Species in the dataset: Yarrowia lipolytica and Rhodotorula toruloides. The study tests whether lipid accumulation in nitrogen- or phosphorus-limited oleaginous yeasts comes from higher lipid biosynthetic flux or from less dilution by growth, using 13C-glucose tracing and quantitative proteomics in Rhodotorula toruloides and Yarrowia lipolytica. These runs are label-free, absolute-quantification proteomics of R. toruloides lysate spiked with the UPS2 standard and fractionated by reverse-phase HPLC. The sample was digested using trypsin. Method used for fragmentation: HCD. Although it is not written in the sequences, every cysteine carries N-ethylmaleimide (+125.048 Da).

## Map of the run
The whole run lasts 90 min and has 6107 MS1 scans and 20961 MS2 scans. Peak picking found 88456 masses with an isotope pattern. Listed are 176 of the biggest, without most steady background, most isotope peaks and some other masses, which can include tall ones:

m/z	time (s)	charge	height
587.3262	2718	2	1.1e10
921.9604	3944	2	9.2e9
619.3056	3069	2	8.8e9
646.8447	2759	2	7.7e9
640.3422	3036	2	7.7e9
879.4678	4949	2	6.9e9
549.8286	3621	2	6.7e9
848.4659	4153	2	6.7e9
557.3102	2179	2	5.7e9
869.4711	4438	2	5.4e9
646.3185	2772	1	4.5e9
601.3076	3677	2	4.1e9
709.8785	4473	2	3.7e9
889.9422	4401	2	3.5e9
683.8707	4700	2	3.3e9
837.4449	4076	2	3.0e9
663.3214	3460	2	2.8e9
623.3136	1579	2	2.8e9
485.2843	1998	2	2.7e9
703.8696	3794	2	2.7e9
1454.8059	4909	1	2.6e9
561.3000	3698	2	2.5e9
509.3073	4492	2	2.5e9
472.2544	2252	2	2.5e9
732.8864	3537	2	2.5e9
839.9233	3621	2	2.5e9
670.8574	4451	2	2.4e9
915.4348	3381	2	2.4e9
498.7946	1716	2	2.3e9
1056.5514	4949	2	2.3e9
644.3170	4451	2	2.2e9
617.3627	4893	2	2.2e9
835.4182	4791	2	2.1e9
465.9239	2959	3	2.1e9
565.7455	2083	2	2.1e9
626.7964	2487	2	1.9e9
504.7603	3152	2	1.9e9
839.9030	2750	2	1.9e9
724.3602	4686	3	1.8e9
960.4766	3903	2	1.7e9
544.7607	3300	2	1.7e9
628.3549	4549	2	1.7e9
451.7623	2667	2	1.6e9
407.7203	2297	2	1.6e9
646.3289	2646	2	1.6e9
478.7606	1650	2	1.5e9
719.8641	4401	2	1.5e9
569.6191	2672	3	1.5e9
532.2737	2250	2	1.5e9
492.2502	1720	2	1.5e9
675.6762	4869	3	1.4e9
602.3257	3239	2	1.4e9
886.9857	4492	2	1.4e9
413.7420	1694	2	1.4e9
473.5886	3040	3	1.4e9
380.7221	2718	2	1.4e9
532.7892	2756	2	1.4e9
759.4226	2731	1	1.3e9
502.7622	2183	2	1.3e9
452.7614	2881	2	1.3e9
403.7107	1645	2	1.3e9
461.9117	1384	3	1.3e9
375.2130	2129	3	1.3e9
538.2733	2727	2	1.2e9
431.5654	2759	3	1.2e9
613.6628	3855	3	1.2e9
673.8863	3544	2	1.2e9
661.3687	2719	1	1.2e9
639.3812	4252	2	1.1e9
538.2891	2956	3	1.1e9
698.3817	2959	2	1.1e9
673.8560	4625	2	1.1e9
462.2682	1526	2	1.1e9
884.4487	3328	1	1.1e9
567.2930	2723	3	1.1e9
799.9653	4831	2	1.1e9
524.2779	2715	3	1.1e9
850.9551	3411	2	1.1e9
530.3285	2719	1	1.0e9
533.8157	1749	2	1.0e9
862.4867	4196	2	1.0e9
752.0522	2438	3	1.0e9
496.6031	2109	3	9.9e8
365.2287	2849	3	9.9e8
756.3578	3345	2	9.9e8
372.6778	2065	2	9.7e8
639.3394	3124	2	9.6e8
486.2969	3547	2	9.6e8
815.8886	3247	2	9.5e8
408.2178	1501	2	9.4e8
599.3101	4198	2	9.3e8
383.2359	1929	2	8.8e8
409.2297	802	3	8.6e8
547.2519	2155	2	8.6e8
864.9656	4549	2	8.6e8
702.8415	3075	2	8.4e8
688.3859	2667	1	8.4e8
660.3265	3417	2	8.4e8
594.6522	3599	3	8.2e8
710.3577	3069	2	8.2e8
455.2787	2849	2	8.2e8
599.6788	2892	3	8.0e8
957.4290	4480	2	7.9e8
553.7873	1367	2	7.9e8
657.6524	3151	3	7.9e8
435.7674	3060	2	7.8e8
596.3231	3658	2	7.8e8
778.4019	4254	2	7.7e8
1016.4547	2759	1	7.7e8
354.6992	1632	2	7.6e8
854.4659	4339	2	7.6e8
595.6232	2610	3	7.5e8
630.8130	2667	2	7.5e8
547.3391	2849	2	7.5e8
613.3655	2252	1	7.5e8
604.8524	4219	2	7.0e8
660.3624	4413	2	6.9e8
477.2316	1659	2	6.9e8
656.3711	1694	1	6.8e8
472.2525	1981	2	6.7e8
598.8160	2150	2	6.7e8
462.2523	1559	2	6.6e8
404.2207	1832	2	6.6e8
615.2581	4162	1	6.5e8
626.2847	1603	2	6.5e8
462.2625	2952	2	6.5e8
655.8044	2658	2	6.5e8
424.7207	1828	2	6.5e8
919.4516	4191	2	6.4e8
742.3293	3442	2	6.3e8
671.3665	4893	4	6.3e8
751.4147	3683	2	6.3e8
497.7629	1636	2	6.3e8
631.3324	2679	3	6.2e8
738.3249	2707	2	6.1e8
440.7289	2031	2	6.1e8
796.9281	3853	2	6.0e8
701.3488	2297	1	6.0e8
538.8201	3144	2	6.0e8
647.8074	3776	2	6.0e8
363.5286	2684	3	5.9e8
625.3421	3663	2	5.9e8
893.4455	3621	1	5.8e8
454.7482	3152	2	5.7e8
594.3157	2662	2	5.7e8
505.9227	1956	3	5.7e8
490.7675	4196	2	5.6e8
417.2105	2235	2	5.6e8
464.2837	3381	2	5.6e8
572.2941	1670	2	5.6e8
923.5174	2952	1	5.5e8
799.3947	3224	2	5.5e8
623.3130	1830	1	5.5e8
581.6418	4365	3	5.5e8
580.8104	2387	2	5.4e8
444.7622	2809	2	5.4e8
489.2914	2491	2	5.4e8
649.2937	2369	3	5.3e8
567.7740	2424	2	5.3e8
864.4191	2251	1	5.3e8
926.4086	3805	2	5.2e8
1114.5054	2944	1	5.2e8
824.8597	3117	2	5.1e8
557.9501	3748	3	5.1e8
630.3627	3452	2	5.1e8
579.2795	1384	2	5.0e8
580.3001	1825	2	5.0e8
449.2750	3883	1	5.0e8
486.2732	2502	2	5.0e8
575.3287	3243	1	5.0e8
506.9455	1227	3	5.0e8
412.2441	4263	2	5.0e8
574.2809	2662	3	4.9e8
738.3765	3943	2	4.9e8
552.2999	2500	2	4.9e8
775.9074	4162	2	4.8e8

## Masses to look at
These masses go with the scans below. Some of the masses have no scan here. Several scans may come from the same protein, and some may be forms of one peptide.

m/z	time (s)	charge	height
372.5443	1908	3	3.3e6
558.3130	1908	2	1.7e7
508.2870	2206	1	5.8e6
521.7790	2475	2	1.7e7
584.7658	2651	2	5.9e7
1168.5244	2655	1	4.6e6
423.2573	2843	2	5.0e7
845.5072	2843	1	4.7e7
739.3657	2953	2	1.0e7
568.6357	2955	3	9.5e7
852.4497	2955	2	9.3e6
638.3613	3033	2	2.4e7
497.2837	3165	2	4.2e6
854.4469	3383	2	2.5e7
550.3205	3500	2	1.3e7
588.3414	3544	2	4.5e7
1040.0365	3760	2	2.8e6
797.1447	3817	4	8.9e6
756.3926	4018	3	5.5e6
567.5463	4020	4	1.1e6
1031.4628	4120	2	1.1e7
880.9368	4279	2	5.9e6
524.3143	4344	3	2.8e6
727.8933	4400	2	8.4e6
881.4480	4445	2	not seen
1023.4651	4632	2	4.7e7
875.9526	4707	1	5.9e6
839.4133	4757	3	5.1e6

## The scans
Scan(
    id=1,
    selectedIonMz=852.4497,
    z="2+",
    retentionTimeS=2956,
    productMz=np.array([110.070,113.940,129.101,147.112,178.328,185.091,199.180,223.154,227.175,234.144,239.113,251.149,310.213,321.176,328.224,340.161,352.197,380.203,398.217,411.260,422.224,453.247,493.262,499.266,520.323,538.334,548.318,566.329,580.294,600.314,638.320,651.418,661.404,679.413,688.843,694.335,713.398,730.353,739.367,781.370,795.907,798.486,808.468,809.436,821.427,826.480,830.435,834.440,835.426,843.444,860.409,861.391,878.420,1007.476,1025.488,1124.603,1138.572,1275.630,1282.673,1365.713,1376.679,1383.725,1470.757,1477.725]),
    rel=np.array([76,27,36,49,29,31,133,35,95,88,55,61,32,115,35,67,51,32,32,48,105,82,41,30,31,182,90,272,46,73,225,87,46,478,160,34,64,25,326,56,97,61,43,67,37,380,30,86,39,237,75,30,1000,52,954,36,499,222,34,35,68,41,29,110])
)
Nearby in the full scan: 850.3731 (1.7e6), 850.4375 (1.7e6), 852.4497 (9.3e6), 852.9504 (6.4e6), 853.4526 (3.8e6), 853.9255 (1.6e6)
Assigned peaks: y1+ at 147.112, y2+ at 234.144, y3+ at 321.176, y4+ at 422.224, y5+ at 493.262, y6+ at 580.294, y7+ at 694.335, y8+ at 781.370, y9+ at 878.420, y10+ at 1025.488, y11+ at 1138.572, y12+ at 1275.630, y12++ at 638.320, y13+ at 1376.679, y13++ at 688.843, y14+ at 1477.725, y14++ at 739.367, y15++ at 795.907, b2+ at 227.175, b3+ at 328.224, b5+ at 566.329, b6+ at 679.413, b7+ at 826.480, b10+ at 1124.603, b12+ at 1282.673, b13+ at 1383.725, b14+ at 1470.757, y1-H2O+ at 129.101, y9-H2O+ at 860.409, y9-NH3+ at 861.391, y10-H2O+ at 1007.476, b3-H2O+ at 310.213, b4-H2O+ at 411.260, b5-H2O+ at 548.318, b6-H2O+ at 661.404, b7-H2O+ at 808.468, b13-H2O+ at 1365.713, a2+ at 199.180, a5+ at 538.334, a6+ at 651.418, a7+ at 798.486, prec-H2O++ at 843.444, int(PS) at 185.091, int(HL-CO) at 223.154, int(TH) at 239.113, int(HL) at 251.149, int(TTH) at 340.161, int(THL) at 352.197, int(HLF) at 398.217, int(ITTH) at 453.247, int(THLF) at 499.266, immonium H at 110.070
ID: IITTHLFPSNSATSSK, secure, 99%

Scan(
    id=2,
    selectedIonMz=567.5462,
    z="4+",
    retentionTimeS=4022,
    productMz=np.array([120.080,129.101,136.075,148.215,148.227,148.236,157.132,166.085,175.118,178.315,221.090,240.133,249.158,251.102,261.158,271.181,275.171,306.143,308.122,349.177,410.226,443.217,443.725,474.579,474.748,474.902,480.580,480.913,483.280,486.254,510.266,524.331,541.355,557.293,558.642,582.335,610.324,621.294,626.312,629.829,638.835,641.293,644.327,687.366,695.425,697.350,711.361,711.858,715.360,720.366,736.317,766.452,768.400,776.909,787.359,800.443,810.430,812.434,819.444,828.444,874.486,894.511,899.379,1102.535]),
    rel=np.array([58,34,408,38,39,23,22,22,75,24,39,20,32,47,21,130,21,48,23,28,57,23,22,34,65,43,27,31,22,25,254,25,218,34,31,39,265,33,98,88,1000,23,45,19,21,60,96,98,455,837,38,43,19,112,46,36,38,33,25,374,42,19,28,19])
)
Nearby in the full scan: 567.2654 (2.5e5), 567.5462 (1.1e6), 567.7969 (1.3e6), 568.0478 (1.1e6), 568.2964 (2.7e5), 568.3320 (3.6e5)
Assigned peaks: y1+ at 175.118, y4+ at 541.355, y4++ at 271.181, y6+ at 819.444, y6++ at 410.226, y7++ at 474.748, y8++ at 510.266, y10++ at 610.324, y11++ at 638.835, y12++ at 720.366, y12+++ at 480.580, y13++ at 776.909, y14++ at 812.434, b4+ at 486.254, b5+ at 557.293, b6+ at 644.327, b7+ at 715.360, b8+ at 828.444, y4-NH3+ at 524.331, y11-H2O++ at 629.829, y12-H2O++ at 711.361, y12-NH3++ at 711.858, y13-NH3++ at 768.400, b6-H2O+ at 626.312, b7-H2O+ at 697.350, b7-H2O++ at 349.177, b8-H2O+ at 810.430, a7+ at 687.366, int(YG) at 221.090, int(YGS) at 308.122, immonium Y at 136.075, y12+++ M+1 at 480.913
ID: KVEEASALYGSLAEYDPIRR, secure, 99%

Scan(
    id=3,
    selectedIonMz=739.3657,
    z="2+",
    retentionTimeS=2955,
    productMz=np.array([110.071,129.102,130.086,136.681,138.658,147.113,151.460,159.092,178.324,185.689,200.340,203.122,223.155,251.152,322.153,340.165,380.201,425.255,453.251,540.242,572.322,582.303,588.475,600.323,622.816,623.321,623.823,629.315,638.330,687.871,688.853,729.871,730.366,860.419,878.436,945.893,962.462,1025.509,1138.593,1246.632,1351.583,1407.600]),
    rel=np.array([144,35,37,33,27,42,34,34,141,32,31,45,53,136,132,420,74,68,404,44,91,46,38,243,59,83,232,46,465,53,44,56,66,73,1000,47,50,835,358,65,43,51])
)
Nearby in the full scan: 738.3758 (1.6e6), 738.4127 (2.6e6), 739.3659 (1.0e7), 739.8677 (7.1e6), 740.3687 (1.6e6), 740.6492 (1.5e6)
Relative to scan 1, this peptide measures about 226.17 Da lighter. The peaks in common include scan 1's y1+, y9+, y10+, y11+, y12++ and y13++. Moved by the same mass: scan 1's b5+ to 340.165 (b3+ here), b6+ to 453.251 (b4+ here), b7+ to 600.323 (b5+ here).
Assigned peaks: y1+ at 147.113, y9+ at 878.436, y10+ at 1025.509, y11+ at 1138.593, y12++ at 638.330, y13++ at 688.853, b3+ at 340.165, b4+ at 453.251, b5+ at 600.323, b12++ at 622.816, y1-NH3+ at 130.086, y9-H2O+ at 860.419, y12-H2O++ at 629.315, b3-H2O+ at 322.153, b5-H2O+ at 582.303, a4+ at 425.255, prec-H2O++ at 730.366, int(HL) at 251.152, immonium H at 110.071, b12++ M+1 at 623.321
ID: TTHLFPSNSATSSK, probable, 90%

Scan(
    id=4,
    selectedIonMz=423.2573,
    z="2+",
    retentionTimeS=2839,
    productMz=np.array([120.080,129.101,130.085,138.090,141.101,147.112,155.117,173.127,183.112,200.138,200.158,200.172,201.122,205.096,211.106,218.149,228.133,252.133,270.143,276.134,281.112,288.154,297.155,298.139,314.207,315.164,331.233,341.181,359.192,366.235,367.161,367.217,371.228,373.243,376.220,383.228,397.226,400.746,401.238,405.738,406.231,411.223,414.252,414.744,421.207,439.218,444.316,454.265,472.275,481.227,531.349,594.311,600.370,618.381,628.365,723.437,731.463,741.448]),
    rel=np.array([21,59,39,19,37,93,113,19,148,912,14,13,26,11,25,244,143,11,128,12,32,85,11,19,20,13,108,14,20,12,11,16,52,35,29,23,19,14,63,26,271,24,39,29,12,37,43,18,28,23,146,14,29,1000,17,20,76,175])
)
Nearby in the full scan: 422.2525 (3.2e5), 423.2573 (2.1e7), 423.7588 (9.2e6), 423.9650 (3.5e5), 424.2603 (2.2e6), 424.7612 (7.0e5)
Assigned peaks: y1+ at 147.112, y2+ at 218.149, y3+ at 331.233, y4+ at 444.316, y5+ at 531.349, y6+ at 618.381, y7+ at 731.463, y7++ at 366.235, b2+ at 228.133, b3+ at 315.164, b6+ at 628.365, y1-H2O+ at 129.101, y1-NH3+ at 130.085, y2-NH3+ at 201.122, y3-NH3+ at 314.207, y6-H2O+ at 600.370, b2-NH3+ at 211.106, b3-H2O+ at 297.155, b3-NH3+ at 298.139, a2+ at 200.138, prec-H2O++ at 414.252, prec-NH3++ at 414.744, int(LSS-H2O) at 270.143, int(LSS) at 288.154, int(LSSL) at 401.238
ID: NLSSLIAK, secure, 99%

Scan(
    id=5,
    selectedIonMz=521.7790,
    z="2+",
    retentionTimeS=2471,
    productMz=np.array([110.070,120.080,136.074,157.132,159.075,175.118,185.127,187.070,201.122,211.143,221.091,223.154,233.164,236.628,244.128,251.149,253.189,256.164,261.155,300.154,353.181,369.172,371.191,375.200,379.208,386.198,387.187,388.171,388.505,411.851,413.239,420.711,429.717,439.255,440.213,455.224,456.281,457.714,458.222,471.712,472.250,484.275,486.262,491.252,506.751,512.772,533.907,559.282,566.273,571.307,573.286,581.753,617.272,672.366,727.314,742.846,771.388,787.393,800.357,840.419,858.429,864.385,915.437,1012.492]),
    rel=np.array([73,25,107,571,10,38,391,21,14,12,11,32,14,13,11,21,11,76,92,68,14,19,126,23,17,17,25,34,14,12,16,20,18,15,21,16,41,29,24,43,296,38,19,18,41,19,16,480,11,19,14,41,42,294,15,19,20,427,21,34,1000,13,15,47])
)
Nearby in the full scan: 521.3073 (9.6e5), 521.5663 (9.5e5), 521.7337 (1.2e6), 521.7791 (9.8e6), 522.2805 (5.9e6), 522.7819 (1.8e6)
Assigned peaks: y1+ at 175.118, y3+ at 375.200, y4+ at 472.250, y5+ at 559.282, y6+ at 672.366, y7+ at 787.393, y8+ at 858.429, y8++ at 429.717, y9++ at 486.262, b2+ at 185.127, b3+ at 256.164, b4+ at 371.191, b5+ at 484.275, b6+ at 571.307, y4-NH3+ at 455.224, y8-H2O+ at 840.419, y8-H2O++ at 420.711, b4-H2O+ at 353.181, a2+ at 157.132, a5+ at 456.281, prec-H2O++ at 512.772, int(AD-CO) at 159.075, int(AD) at 187.070, int(LS) at 201.122, int(LAD) at 300.154, int(ADLS) at 387.187, int(LADL) at 413.239
ID: ALADLSPAER, secure, 99%

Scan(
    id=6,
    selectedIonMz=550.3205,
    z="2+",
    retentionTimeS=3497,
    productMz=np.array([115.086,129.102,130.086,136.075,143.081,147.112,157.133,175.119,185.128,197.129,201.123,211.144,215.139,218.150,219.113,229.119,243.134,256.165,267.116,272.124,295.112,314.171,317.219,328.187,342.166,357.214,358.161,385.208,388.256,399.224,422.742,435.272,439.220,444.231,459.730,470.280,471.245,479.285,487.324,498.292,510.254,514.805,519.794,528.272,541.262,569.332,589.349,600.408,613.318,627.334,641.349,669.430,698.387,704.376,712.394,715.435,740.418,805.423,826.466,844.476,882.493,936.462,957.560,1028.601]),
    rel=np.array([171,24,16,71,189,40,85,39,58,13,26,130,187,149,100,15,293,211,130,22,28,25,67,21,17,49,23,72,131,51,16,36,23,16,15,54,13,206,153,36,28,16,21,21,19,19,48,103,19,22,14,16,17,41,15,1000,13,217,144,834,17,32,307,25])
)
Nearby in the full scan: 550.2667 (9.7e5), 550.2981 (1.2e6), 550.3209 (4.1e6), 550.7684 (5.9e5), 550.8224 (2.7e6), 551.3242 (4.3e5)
Assigned peaks: y1+ at 147.112, y2+ at 218.150, y7+ at 715.435, y8+ at 844.476, y8++ at 422.742, y9+ at 957.560, y9++ at 479.285, y10+ at 1028.601, y10++ at 514.805, b2+ at 143.081, b3+ at 256.165, b4+ at 385.208, b5+ at 498.292, b6+ at 627.334, b7+ at 740.418, b9+ at 882.493, y1-H2O+ at 129.102, y1-NH3+ at 130.086, y2-NH3+ at 201.123, y8-H2O+ at 826.466, y9-H2O++ at 470.280, a2+ at 115.086, a4+ at 357.214, int(AI-CO) at 157.133, int(AI) at 185.128, int(IE-CO) at 215.139, int(IE) at 243.134, int(AIE) at 314.171
ID: AAIELELAAAK, uncertain, 60% or AAILEELAAAK, outside chance, 15%

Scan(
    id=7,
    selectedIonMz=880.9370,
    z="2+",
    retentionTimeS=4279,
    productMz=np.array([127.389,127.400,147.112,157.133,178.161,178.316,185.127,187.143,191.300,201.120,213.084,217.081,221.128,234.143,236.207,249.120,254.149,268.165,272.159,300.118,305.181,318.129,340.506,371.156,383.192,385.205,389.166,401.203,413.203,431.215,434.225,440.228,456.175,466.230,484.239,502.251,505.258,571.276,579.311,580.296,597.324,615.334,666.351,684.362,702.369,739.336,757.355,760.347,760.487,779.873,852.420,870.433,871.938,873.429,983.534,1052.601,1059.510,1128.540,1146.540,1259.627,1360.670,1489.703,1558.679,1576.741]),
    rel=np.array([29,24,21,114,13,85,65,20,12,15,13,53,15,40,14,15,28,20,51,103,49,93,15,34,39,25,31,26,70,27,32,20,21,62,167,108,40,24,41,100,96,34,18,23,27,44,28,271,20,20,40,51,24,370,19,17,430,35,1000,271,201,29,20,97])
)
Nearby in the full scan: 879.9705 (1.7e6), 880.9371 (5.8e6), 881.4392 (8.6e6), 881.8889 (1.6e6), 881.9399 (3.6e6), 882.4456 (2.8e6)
Assigned peaks: y1+ at 147.112, y8+ at 873.429, y12+ at 1360.670, y13+ at 1489.703, y14+ at 1576.741, b2+ at 185.127, b3+ at 272.159, b4+ at 401.203, y14-H2O++ at 779.873, b3-H2O+ at 254.149, b4-H2O+ at 383.192, b8-H2O+ at 870.433, a2+ at 157.133, prec-H2O++ at 871.938, int(SET-H2O) at 300.118, int(SET) at 318.129
ID: AISEDKPFPSETTPNK, uncertain, 40% or AIESDKPFPSETTPNK, outside chance, 35%

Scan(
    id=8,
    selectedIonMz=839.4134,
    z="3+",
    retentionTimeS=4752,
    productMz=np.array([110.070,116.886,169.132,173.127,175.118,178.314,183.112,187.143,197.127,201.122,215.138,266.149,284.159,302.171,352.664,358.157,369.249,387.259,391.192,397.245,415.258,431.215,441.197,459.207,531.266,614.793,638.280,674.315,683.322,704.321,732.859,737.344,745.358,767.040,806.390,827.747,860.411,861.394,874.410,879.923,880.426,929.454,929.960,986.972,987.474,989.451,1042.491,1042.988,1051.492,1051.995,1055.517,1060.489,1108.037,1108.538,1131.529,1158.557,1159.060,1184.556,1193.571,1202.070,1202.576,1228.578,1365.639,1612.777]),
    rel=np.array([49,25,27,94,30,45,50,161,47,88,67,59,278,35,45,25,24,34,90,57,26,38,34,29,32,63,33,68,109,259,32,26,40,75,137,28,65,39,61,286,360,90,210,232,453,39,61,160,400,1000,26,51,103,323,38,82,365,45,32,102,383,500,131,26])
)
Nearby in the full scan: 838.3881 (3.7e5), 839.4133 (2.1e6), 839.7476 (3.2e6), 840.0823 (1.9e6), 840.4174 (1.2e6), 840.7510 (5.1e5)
Assigned peaks: y1+ at 175.118, y3+ at 391.192, y6+ at 704.321, y6++ at 352.664, y8+ at 860.411, y9+ at 989.451, y10+ at 1060.489, y11+ at 1131.529, y12+ at 1228.578, y12++ at 614.793, y13+ at 1365.639, y13++ at 683.322, y14++ at 732.859, y15++ at 806.390, y16++ at 879.923, y17++ at 929.454, y18++ at 986.972, y19++ at 1051.492, y20++ at 1108.037, y21++ at 1158.557, y22++ at 1202.070, b2+ at 201.122, b3+ at 302.171, b4+ at 415.258, y13-H2O++ at 674.315, y19-NH3++ at 1042.988, y22-NH3++ at 1193.571, b2-H2O+ at 183.112, b3-H2O+ at 284.159, b4-H2O+ at 397.245, a2+ at 173.127, a4+ at 387.259, int(VP-CO) at 169.132, int(TI-CO) at 187.143, int(VP) at 197.127, int(TI) at 215.138, int(IED) at 358.157, int(STIE) at 431.215, int(TIED) at 459.207, immonium H at 110.070, y16++ M+1 at 880.426, y18++ M+1 at 987.474
ID: ISTIEDVFFVHPAAEGVPTDSER, secure, 99%

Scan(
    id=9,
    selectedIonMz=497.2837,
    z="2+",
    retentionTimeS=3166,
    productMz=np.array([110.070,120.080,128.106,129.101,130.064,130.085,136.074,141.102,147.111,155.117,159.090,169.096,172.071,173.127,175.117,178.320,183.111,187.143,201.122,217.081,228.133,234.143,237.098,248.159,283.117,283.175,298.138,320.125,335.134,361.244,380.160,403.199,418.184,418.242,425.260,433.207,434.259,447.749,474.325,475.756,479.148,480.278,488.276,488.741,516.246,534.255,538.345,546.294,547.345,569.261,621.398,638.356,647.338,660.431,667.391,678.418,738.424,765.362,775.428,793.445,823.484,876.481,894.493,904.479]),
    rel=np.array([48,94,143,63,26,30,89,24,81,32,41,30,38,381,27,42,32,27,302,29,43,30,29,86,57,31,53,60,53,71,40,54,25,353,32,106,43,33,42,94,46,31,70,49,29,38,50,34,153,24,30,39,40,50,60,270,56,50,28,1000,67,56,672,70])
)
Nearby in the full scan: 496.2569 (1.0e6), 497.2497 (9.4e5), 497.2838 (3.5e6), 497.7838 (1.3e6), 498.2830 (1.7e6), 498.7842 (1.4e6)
Assigned peaks: y1+ at 147.111, y2+ at 248.159, y3+ at 361.244, y4+ at 474.325, y5+ at 621.398, y6+ at 678.418, y7+ at 793.445, y8+ at 894.493, y8++ at 447.749, b2+ at 201.122, y1-H2O+ at 129.101, y1-NH3+ at 130.085, y7-H2O+ at 775.428, y8-H2O+ at 876.481, b2-H2O+ at 183.111, b3-H2O+ at 298.138, a2+ at 173.127, prec-H2O++ at 488.276, int(TD) at 217.081, int(DGF) at 320.125, int(DGFL) at 433.207, immonium F at 120.080
ID: VTDGFLITK, secure, 99%

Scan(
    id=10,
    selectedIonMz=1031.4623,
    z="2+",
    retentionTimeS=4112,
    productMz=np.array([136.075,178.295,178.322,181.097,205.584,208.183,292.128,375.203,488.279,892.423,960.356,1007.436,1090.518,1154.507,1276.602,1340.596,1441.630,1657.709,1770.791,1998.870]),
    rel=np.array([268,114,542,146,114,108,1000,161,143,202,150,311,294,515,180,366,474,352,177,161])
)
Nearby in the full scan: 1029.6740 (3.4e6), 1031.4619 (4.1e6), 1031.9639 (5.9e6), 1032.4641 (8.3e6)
Assigned peaks: y3+ at 375.203, y4+ at 488.279, y7+ at 892.423, y8+ at 1007.436, y9+ at 1154.507, y10+ at 1340.596, y11+ at 1441.630, y13+ at 1657.709, y14+ at 1770.791, b2+ at 292.128, y9-CH4SO+ at 1090.518, immonium Y at 136.075
ID: YQLSETWFDEQM(ox)LNNK, secure, 99%

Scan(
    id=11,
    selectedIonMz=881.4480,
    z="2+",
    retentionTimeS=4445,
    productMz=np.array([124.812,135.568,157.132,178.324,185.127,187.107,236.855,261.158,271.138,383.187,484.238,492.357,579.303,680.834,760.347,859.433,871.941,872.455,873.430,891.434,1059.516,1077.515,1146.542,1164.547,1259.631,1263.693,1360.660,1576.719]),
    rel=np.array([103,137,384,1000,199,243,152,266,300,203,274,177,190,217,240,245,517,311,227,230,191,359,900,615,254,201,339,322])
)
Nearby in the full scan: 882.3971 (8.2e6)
Assigned peaks: y2+ at 261.158, y8+ at 873.430, y12+ at 1360.660, y12++ at 680.834, y14+ at 1576.719, b2+ at 185.127, b4-H2O+ at 383.187, b9-H2O++ at 484.238, a2+ at 157.132, prec-H2O++ at 871.941
ID: AIESDKPFPSETTPNK picked at isotope +1, outside chance, 25%

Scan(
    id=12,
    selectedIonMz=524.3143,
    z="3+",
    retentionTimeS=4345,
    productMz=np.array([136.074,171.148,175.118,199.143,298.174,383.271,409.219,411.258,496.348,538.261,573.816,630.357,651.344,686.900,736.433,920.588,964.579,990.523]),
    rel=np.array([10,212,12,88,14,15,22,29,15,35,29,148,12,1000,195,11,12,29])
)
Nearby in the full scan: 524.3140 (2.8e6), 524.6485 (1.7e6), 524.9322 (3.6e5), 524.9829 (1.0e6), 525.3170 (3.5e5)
Assigned peaks: y1+ at 175.118, y3+ at 409.219, y4+ at 538.261, y5+ at 651.344, y8+ at 990.523, y9++ at 573.816, y10++ at 630.357, y11++ at 686.900, y12++ at 736.433, b2+ at 199.143, b8+ at 920.588, a2+ at 171.148, immonium Y at 136.074
ID: VVLLRPELLEAYR, secure, 99%

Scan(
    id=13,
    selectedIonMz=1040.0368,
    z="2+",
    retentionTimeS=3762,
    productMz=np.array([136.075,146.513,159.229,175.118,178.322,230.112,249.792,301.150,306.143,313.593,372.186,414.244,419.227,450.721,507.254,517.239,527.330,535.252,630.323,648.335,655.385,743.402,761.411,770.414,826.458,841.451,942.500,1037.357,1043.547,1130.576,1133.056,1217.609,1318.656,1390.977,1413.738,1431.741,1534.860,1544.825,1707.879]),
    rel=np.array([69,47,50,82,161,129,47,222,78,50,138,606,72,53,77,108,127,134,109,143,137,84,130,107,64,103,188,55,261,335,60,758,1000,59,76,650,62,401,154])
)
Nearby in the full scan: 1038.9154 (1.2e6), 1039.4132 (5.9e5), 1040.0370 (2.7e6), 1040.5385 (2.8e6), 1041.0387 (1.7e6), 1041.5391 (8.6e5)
Assigned peaks: y1+ at 175.118, y4+ at 414.244, y5+ at 527.330, y6+ at 655.385, y7+ at 770.414, y8+ at 841.451, y9+ at 942.500, y10+ at 1043.547, y11+ at 1130.576, y12+ at 1217.609, y13+ at 1318.656, y14+ at 1431.741, y15+ at 1544.825, y16+ at 1707.879, b2+ at 230.112, b3+ at 301.150, b4+ at 372.186, b5+ at 535.252, b6+ at 648.335, b7+ at 761.411, y14-H2O+ at 1413.738, b5-H2O+ at 517.239, b6-H2O+ at 630.323, b7-H2O+ at 743.402, a5+ at 507.254, int(AAY) at 306.143, int(AAYL) at 419.227, immonium Y at 136.075
ID: TQAAYLLTSSTTADQLPAAR, secure, 99%

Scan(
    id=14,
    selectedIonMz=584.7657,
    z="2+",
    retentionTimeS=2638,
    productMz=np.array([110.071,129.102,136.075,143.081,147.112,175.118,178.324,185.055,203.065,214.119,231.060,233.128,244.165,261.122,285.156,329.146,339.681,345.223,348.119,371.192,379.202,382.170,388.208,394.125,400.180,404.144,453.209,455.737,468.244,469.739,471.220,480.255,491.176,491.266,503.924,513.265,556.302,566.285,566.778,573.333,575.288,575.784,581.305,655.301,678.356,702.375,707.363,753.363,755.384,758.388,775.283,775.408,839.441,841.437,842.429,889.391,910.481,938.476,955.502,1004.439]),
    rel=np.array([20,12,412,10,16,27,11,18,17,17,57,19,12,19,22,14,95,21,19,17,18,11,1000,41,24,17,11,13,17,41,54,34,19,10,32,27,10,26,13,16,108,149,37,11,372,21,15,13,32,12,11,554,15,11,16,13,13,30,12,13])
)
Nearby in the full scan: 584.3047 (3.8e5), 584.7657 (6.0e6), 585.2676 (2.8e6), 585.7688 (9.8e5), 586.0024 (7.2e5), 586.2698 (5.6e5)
Assigned peaks: y1+ at 175.118, y4+ at 480.255, y5+ at 581.305, y6+ at 678.356, y6++ at 339.681, y7+ at 775.408, y7++ at 388.208, y8+ at 938.476, y8++ at 469.739, b2+ at 231.060, b3+ at 394.125, b4+ at 491.176, y7-NH3+ at 758.388, y7-H2O++ at 379.202, a2+ at 203.065, int(YP-CO) at 233.128, int(YP) at 261.122, immonium Y at 136.075
ID: DDYPPTSAFR, secure, 99%

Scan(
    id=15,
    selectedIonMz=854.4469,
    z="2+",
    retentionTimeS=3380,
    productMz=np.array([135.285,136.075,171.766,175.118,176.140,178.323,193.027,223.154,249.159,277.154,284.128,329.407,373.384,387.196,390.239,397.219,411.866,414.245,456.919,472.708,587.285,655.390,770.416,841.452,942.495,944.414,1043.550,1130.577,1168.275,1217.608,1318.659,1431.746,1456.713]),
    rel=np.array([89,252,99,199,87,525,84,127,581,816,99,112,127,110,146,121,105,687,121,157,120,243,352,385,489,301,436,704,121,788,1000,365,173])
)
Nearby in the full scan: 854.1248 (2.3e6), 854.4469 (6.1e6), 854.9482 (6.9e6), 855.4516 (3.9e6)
Relative to scan 13, this peptide measures about 371.18 Da lighter. Shared peaks include that scan's y7+, y8+, y9+, y10+, y11+, y12+, y13+ and y14+. Shifted by that mass: that scan's b6+ to 277.154 (b2+ here), b7+ to 390.239 (b3+ here).
Assigned peaks: y1+ at 175.118, y4+ at 414.245, y6+ at 655.390, y7+ at 770.416, y8+ at 841.452, y9+ at 942.495, y10+ at 1043.550, y11+ at 1130.577, y12+ at 1217.608, y13+ at 1318.659, y14+ at 1431.746, b2+ at 277.154, b3+ at 390.239, y4-NH3+ at 397.219, a2+ at 249.159, immonium Y at 136.075
ID: YLLTSSTTADQLPAAR, secure, 99%

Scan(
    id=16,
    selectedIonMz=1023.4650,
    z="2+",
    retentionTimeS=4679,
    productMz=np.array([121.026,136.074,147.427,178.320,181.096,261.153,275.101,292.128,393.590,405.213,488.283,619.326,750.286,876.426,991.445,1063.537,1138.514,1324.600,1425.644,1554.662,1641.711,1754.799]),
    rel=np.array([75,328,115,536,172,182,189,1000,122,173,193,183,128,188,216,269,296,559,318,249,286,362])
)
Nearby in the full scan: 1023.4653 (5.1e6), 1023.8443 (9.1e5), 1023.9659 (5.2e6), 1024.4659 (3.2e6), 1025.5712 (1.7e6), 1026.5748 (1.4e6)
Compared with scan 10, the neutral mass is about 15.99 Da lighter. Recurring here: scan 10's b2+ and y4+. Moved by the same mass: that scan's y7+ to 876.426, y8+ to 991.445, y9+ to 1138.514, y10+ to 1324.600, y11+ to 1425.644.
Assigned peaks: y2+ at 261.153, y4+ at 488.283, y5+ at 619.326, y7+ at 876.426, y8+ at 991.445, y9+ at 1138.514, y10+ at 1324.600, y11+ at 1425.644, y12+ at 1554.662, y13+ at 1641.711, y14+ at 1754.799, b2+ at 292.128, b3+ at 405.213, b2-NH3+ at 275.101, immonium Y at 136.074
ID: YQLSETWFDEQMLNNK, secure, 99%

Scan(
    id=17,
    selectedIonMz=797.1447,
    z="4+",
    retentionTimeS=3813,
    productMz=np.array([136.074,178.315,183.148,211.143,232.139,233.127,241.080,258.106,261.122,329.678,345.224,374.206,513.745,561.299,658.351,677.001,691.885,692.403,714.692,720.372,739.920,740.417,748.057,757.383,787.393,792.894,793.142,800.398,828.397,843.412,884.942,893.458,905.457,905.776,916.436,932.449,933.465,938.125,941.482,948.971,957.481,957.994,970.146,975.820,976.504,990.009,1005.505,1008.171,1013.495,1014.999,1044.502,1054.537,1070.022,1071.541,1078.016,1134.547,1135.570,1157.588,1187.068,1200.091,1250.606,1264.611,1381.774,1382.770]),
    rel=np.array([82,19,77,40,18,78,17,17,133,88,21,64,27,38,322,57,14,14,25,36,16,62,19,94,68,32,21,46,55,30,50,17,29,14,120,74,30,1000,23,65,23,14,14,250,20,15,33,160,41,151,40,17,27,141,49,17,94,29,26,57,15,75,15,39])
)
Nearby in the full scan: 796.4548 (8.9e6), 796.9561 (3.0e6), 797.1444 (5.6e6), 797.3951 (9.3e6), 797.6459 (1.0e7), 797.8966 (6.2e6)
Assigned peaks: y2+ at 232.139, y3+ at 345.224, y5+ at 561.299, y6+ at 658.351, y6++ at 329.678, y7+ at 787.393, y8+ at 916.436, y9+ at 1044.502, y10+ at 1157.588, y16++ at 905.457, y21++ at 1187.068, y23+++ at 905.776, y24+++ at 938.125, y25+++ at 975.820, y26+++ at 1008.171, b2+ at 261.122, b3+ at 374.206, b15++ at 893.458, b16++ at 957.481, b17++ at 1014.999, b17+++ at 677.001, b18++ at 1071.541, b18+++ at 714.692, b19++ at 1135.570, b19+++ at 757.383, b20++ at 1200.091, b20+++ at 800.398, b21++ at 1264.611, b21+++ at 843.412, y9-H2O++ at 513.745, b15-NH3++ at 884.942, b16-NH3++ at 948.971, a2+ at 233.127, prec-NH3++++ at 792.894, int(PI-CO) at 183.148, int(PI) at 211.143, int(QE) at 258.106, immonium Y at 136.074, prec-NH3++++ M+1 at 793.142
ID: YPIPWRPSTYDRPVGQDLQEEPSEIGR, secure, 99%

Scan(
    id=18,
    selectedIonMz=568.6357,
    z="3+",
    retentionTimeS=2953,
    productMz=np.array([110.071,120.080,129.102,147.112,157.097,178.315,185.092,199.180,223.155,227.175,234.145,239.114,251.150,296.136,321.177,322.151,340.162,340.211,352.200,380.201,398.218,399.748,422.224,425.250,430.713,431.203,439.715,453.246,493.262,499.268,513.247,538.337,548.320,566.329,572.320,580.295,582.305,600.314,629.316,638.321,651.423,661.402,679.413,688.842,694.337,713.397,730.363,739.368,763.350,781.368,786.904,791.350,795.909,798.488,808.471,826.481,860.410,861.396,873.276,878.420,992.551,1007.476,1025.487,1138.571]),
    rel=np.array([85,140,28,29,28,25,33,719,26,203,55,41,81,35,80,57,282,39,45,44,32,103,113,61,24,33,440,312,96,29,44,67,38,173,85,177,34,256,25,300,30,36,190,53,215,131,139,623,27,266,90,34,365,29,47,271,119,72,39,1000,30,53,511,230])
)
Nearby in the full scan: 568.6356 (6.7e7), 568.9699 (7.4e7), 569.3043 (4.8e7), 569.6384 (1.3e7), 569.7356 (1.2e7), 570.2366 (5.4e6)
The same neutral mass as scan 1, in a different charge state and at about the same time. Shared peaks include that scan's y8+, y9+, y10+, y11+, y12++, y13++, y14++ and y15++.
Assigned peaks: y1+ at 147.112, y2+ at 234.145, y3+ at 321.177, y4+ at 422.224, y5+ at 493.262, y6+ at 580.295, y7+ at 694.337, y8+ at 781.368, y9+ at 878.420, y9++ at 439.715, y10+ at 1025.487, y10++ at 513.247, y11+ at 1138.571, y12++ at 638.321, y13++ at 688.842, y14++ at 739.368, y15++ at 795.909, b2+ at 227.175, b5+ at 566.329, b6+ at 679.413, b6++ at 340.211, b7+ at 826.481, y1-H2O+ at 129.102, y8-H2O+ at 763.350, y9-H2O+ at 860.410, y9-NH3+ at 861.396, y9-H2O++ at 430.713, y9-NH3++ at 431.203, y10-H2O+ at 1007.476, y12-H2O++ at 629.316, y14-H2O++ at 730.363, y15-H2O++ at 786.904, b5-H2O+ at 548.320, b6-H2O+ at 661.402, b7-H2O+ at 808.471, b9-H2O+ at 992.551, a2+ at 199.180, a5+ at 538.337, a6+ at 651.423, a7+ at 798.488, int(PS-CO) at 157.097, int(PS) at 185.092, int(HL-CO) at 223.155, int(TH) at 239.114, int(HL) at 251.150, int(TTH-H2O) at 322.151, int(TTH) at 340.162, int(THL) at 352.200, int(HLF) at 398.218, int(ITTH) at 453.246, int(THLF) at 499.268, immonium H at 110.071, immonium F at 120.080
ID: IITTHLFPSNSATSSK, secure, 99%

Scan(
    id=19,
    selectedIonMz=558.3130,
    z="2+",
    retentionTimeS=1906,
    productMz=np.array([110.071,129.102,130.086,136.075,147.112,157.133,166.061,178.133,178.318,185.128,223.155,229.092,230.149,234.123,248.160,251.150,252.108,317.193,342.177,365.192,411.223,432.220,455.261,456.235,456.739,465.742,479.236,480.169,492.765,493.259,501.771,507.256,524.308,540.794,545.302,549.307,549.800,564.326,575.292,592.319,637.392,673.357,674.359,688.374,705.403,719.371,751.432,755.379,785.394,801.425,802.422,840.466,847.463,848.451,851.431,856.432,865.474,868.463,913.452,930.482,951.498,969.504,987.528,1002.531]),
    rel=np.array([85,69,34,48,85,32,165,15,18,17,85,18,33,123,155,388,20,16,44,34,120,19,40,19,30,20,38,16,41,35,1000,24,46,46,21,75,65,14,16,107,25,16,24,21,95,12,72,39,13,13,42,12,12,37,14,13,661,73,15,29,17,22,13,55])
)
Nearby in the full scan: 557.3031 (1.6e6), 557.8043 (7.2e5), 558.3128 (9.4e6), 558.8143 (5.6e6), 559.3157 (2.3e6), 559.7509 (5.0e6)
Assigned peaks: y1+ at 147.112, y2+ at 248.160, y3+ at 411.223, y4+ at 524.308, y5+ at 637.392, y6+ at 751.432, y7+ at 865.474, y8+ at 1002.531, y8++ at 501.771, b2+ at 251.150, b3+ at 365.192, b4+ at 479.236, b5+ at 592.319, b6+ at 705.403, b7+ at 868.463, b8+ at 969.504, y1-H2O+ at 129.102, y1-NH3+ at 130.086, y2-H2O+ at 230.149, y7-H2O+ at 847.463, y7-NH3+ at 848.451, y8-H2O++ at 492.765, y8-NH3++ at 493.259, b5-NH3+ at 575.292, b6-NH3+ at 688.374, b7-NH3+ at 851.431, b8-H2O+ at 951.498, a2+ at 223.155, a5+ at 564.326, a7+ at 840.466, prec-H2O++ at 549.307, prec-NH3++ at 549.800, int(NN) at 229.092, int(HN) at 252.108, int(NNL) at 342.177, int(NNLL) at 455.261, immonium H at 110.071, immonium Y at 136.075
ID: IHNNLLYTK, secure, 99%

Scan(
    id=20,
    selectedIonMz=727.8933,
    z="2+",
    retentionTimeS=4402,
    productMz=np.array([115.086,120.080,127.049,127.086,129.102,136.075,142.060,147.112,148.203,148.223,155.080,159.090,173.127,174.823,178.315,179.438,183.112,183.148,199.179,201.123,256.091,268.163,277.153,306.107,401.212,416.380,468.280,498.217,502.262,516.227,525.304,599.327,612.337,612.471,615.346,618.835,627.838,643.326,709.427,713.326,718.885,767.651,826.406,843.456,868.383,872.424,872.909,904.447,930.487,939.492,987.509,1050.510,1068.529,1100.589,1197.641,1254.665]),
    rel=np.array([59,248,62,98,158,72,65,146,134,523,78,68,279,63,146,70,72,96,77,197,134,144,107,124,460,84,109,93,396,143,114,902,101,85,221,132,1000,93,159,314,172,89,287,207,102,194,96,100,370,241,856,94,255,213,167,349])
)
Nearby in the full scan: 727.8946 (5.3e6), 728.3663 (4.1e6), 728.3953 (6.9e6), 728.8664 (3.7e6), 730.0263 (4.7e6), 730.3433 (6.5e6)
Assigned peaks: y3+ at 401.212, y4+ at 502.262, y5+ at 615.346, y7+ at 843.456, y8+ at 930.487, y9+ at 987.509, y10+ at 1100.589, y11+ at 1197.641, y11++ at 599.327, y12+ at 1254.665, y12++ at 627.838, b2+ at 201.123, b5+ at 468.280, b6+ at 525.304, b7+ at 612.337, y12-H2O++ at 618.835, b2-H2O+ at 183.112, a2+ at 173.127, prec-H2O++ at 718.885, int(GP-CO) at 127.086, int(GP) at 155.080, int(LGP) at 268.163
ID: SLGPLGSDLLTPER, secure, 99%

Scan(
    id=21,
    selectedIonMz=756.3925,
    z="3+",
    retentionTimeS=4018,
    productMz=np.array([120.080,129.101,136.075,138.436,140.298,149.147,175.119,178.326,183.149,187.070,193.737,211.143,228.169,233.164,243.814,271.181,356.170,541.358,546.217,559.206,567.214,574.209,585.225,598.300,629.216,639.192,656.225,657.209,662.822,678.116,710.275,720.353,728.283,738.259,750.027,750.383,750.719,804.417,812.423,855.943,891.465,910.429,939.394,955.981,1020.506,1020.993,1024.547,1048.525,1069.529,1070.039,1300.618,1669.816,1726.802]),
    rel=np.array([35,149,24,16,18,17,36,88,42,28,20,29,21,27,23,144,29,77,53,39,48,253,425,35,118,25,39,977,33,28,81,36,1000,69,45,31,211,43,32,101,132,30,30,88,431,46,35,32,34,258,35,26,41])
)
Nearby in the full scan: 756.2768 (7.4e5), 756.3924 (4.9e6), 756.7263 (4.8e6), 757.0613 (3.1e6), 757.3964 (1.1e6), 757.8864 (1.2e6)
The same neutral mass as scan 2, in a different charge state and at about the same time. Recurring here: that scan's y1+, y4+, y4++ and y14++.
Assigned peaks: y1+ at 175.119, y4+ at 541.358, y4++ at 271.181, y14++ at 812.423, y15++ at 855.943, y16++ at 891.465, y17++ at 955.981, y18++ at 1020.506, y19++ at 1070.039, b2+ at 228.169, b10+ at 1048.525, b16+ at 1726.802, b2-NH3+ at 211.143, prec-H2O+++ at 750.383, prec-NH3+++ at 750.719, immonium Y at 136.075
ID: KVEEASALYGSLAEYDPIRR, probable, 90%

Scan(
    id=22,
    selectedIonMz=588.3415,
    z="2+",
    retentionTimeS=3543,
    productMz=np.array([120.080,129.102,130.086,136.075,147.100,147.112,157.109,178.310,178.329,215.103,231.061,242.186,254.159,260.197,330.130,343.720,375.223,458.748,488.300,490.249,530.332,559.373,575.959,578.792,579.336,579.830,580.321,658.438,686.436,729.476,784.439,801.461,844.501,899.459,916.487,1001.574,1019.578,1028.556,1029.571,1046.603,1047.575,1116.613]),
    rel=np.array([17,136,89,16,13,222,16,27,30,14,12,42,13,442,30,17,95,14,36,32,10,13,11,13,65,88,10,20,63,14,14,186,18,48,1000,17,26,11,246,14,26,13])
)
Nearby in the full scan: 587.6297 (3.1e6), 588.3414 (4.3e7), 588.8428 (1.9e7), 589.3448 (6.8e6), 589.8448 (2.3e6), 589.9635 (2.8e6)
Assigned peaks: y1+ at 147.112, y2+ at 260.197, y3+ at 375.223, y4+ at 490.249, y9+ at 1019.578, b4+ at 488.300, b6+ at 686.436, b6++ at 343.720, b7+ at 801.461, b8+ at 916.487, b8++ at 458.748, b9+ at 1029.571, y1-H2O+ at 129.102, y1-NH3+ at 130.086, y2-H2O+ at 242.186, y9-H2O+ at 1001.574, b7-NH3+ at 784.439, b8-NH3+ at 899.459, a6+ at 658.438, prec-H2O++ at 579.336, prec-NH3++ at 579.830, int(VD) at 215.103, int(DD) at 231.061, int(VDD) at 330.130, immonium F at 120.080
ID: RFALVVDDLK, probable, 95%

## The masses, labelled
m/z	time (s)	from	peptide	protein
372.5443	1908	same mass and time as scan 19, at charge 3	IHNNLLYTK	Clu domain-containing protein (A0A0K3C7H3)
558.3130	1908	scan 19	IHNNLLYTK	Clu domain-containing protein (A0A0K3C7H3)
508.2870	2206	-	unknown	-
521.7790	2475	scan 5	ALADLSPAER	Clu domain-containing protein (A0A0K3C7H3)
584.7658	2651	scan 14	DDYPPTSAFR	Clu domain-containing protein (A0A0K3C7H3)
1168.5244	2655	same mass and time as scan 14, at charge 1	DDYPPTSAFR	Clu domain-containing protein (A0A0K3C7H3)
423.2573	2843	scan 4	NLSSLIAK	Clu domain-containing protein (A0A0K3C7H3)
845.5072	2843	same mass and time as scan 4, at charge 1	NLSSLIAK	Clu domain-containing protein (A0A0K3C7H3)
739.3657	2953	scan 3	TTHLFPSNSATSSK	BY PROTMAP: gi|472582732|gb|EMS20403.1| protein of heat shock protein Hsp70 family [Rhodosporidium toruloides NP11] gi|647401986|emb|CDR48293.1| RHTO0S17e00562g1_1 [Rhodosporidium toruloides] (A0A0K3CT81)
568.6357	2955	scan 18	IITTHLFPSNSATSSK	BY PROTMAP: gi|472582732|gb|EMS20403.1| protein of heat shock protein Hsp70 family [Rhodosporidium toruloides NP11] gi|647401986|emb|CDR48293.1| RHTO0S17e00562g1_1 [Rhodosporidium toruloides] (A0A0K3CT81)
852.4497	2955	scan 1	IITTHLFPSNSATSSK	BY PROTMAP: gi|472582732|gb|EMS20403.1| protein of heat shock protein Hsp70 family [Rhodosporidium toruloides NP11] gi|647401986|emb|CDR48293.1| RHTO0S17e00562g1_1 [Rhodosporidium toruloides] (A0A0K3CT81)
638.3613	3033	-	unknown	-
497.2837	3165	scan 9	VTDGFLITK	Clu domain-containing protein (A0A0K3C7H3)
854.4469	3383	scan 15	YLLTSSTTADQLPAAR	Clu domain-containing protein (A0A0K3C7H3)
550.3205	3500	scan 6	AAIELELAAAK (uncertain)	-
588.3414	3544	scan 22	RFALVVDDLK	Putative peroxiredoxin (A0A2T0AE18)
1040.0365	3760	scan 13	TQAAYLLTSSTTADQLPAAR	Clu domain-containing protein (A0A0K3C7H3)
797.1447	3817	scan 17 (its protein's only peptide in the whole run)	YPIPWRPSTYDRPVGQDLQEEPSEIGR	Tafazzin family protein (A0A2T0A3H4) (rests on one peptide)
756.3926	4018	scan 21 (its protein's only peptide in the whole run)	KVEEASALYGSLAEYDPIRR	Protein farnesyltransferase/geranylgeranyltransferase type-1 subunit alpha (A0A0K3C8X1) (rests on one peptide)
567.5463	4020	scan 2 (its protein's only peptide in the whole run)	KVEEASALYGSLAEYDPIRR	Protein farnesyltransferase/geranylgeranyltransferase type-1 subunit alpha (A0A0K3C8X1) (rests on one peptide)
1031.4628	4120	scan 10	YQLSETWFDEQM(ox)LNNK	Clu domain-containing protein (A0A0K3C7H3)
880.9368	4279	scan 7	AISEDKPFPSETTPNK (only a guess)	-
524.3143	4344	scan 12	VVLLRPELLEAYR	Clu domain-containing protein (A0A0K3C7H3)
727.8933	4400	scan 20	SLGPLGSDLLTPER	Proteophosphoglycan ppg4 (A0A0K3C826)
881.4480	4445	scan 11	AIESDKPFPSETTPNK picked at isotope +1 (only a guess)	Clu domain-containing protein (A0A0K3C7H3), if the peptide is right
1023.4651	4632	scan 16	YQLSETWFDEQMLNNK	Clu domain-containing protein (A0A0K3C7H3)
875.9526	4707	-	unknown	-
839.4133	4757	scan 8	ISTIEDVFFVHPAAEGVPTDSER	Proteophosphoglycan ppg4 (A0A0K3C826)

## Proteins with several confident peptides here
- Scans 1, 3 and 18: 2 peptides of BY PROTMAP: gi|472582732|gb|EMS20403.1| protein of heat shock protein Hsp70 family [Rhodosporidium toruloides NP11] gi|647401986|emb|CDR48293.1| RHTO0S17e00562g1_1 [Rhodosporidium toruloides] (FGENESH: predicted gene_13.127, A0A0K3CT81). These scans cover residues 469-484 of its 891 residues.
- Scans 4, 5, 9, 10, 12, 13, 14, 15, 16 and 19: 9 peptides of Clu domain-containing protein (FGENESH: predicted gene_2.689, A0A0K3C7H3). These scans cover residues 408-415, 455-474, 539-547, 666-675, 775-787, 914-922, 1054-1069 and 1237-1246 of its 1531 residues. Scan 11 may belong here too.
- Scans 8 and 20: 2 peptides of Proteophosphoglycan ppg4 (FGENESH: predicted gene_1.511, A0A0K3C826). These scans cover residues 57-79 and 174-187 of its 483 residues.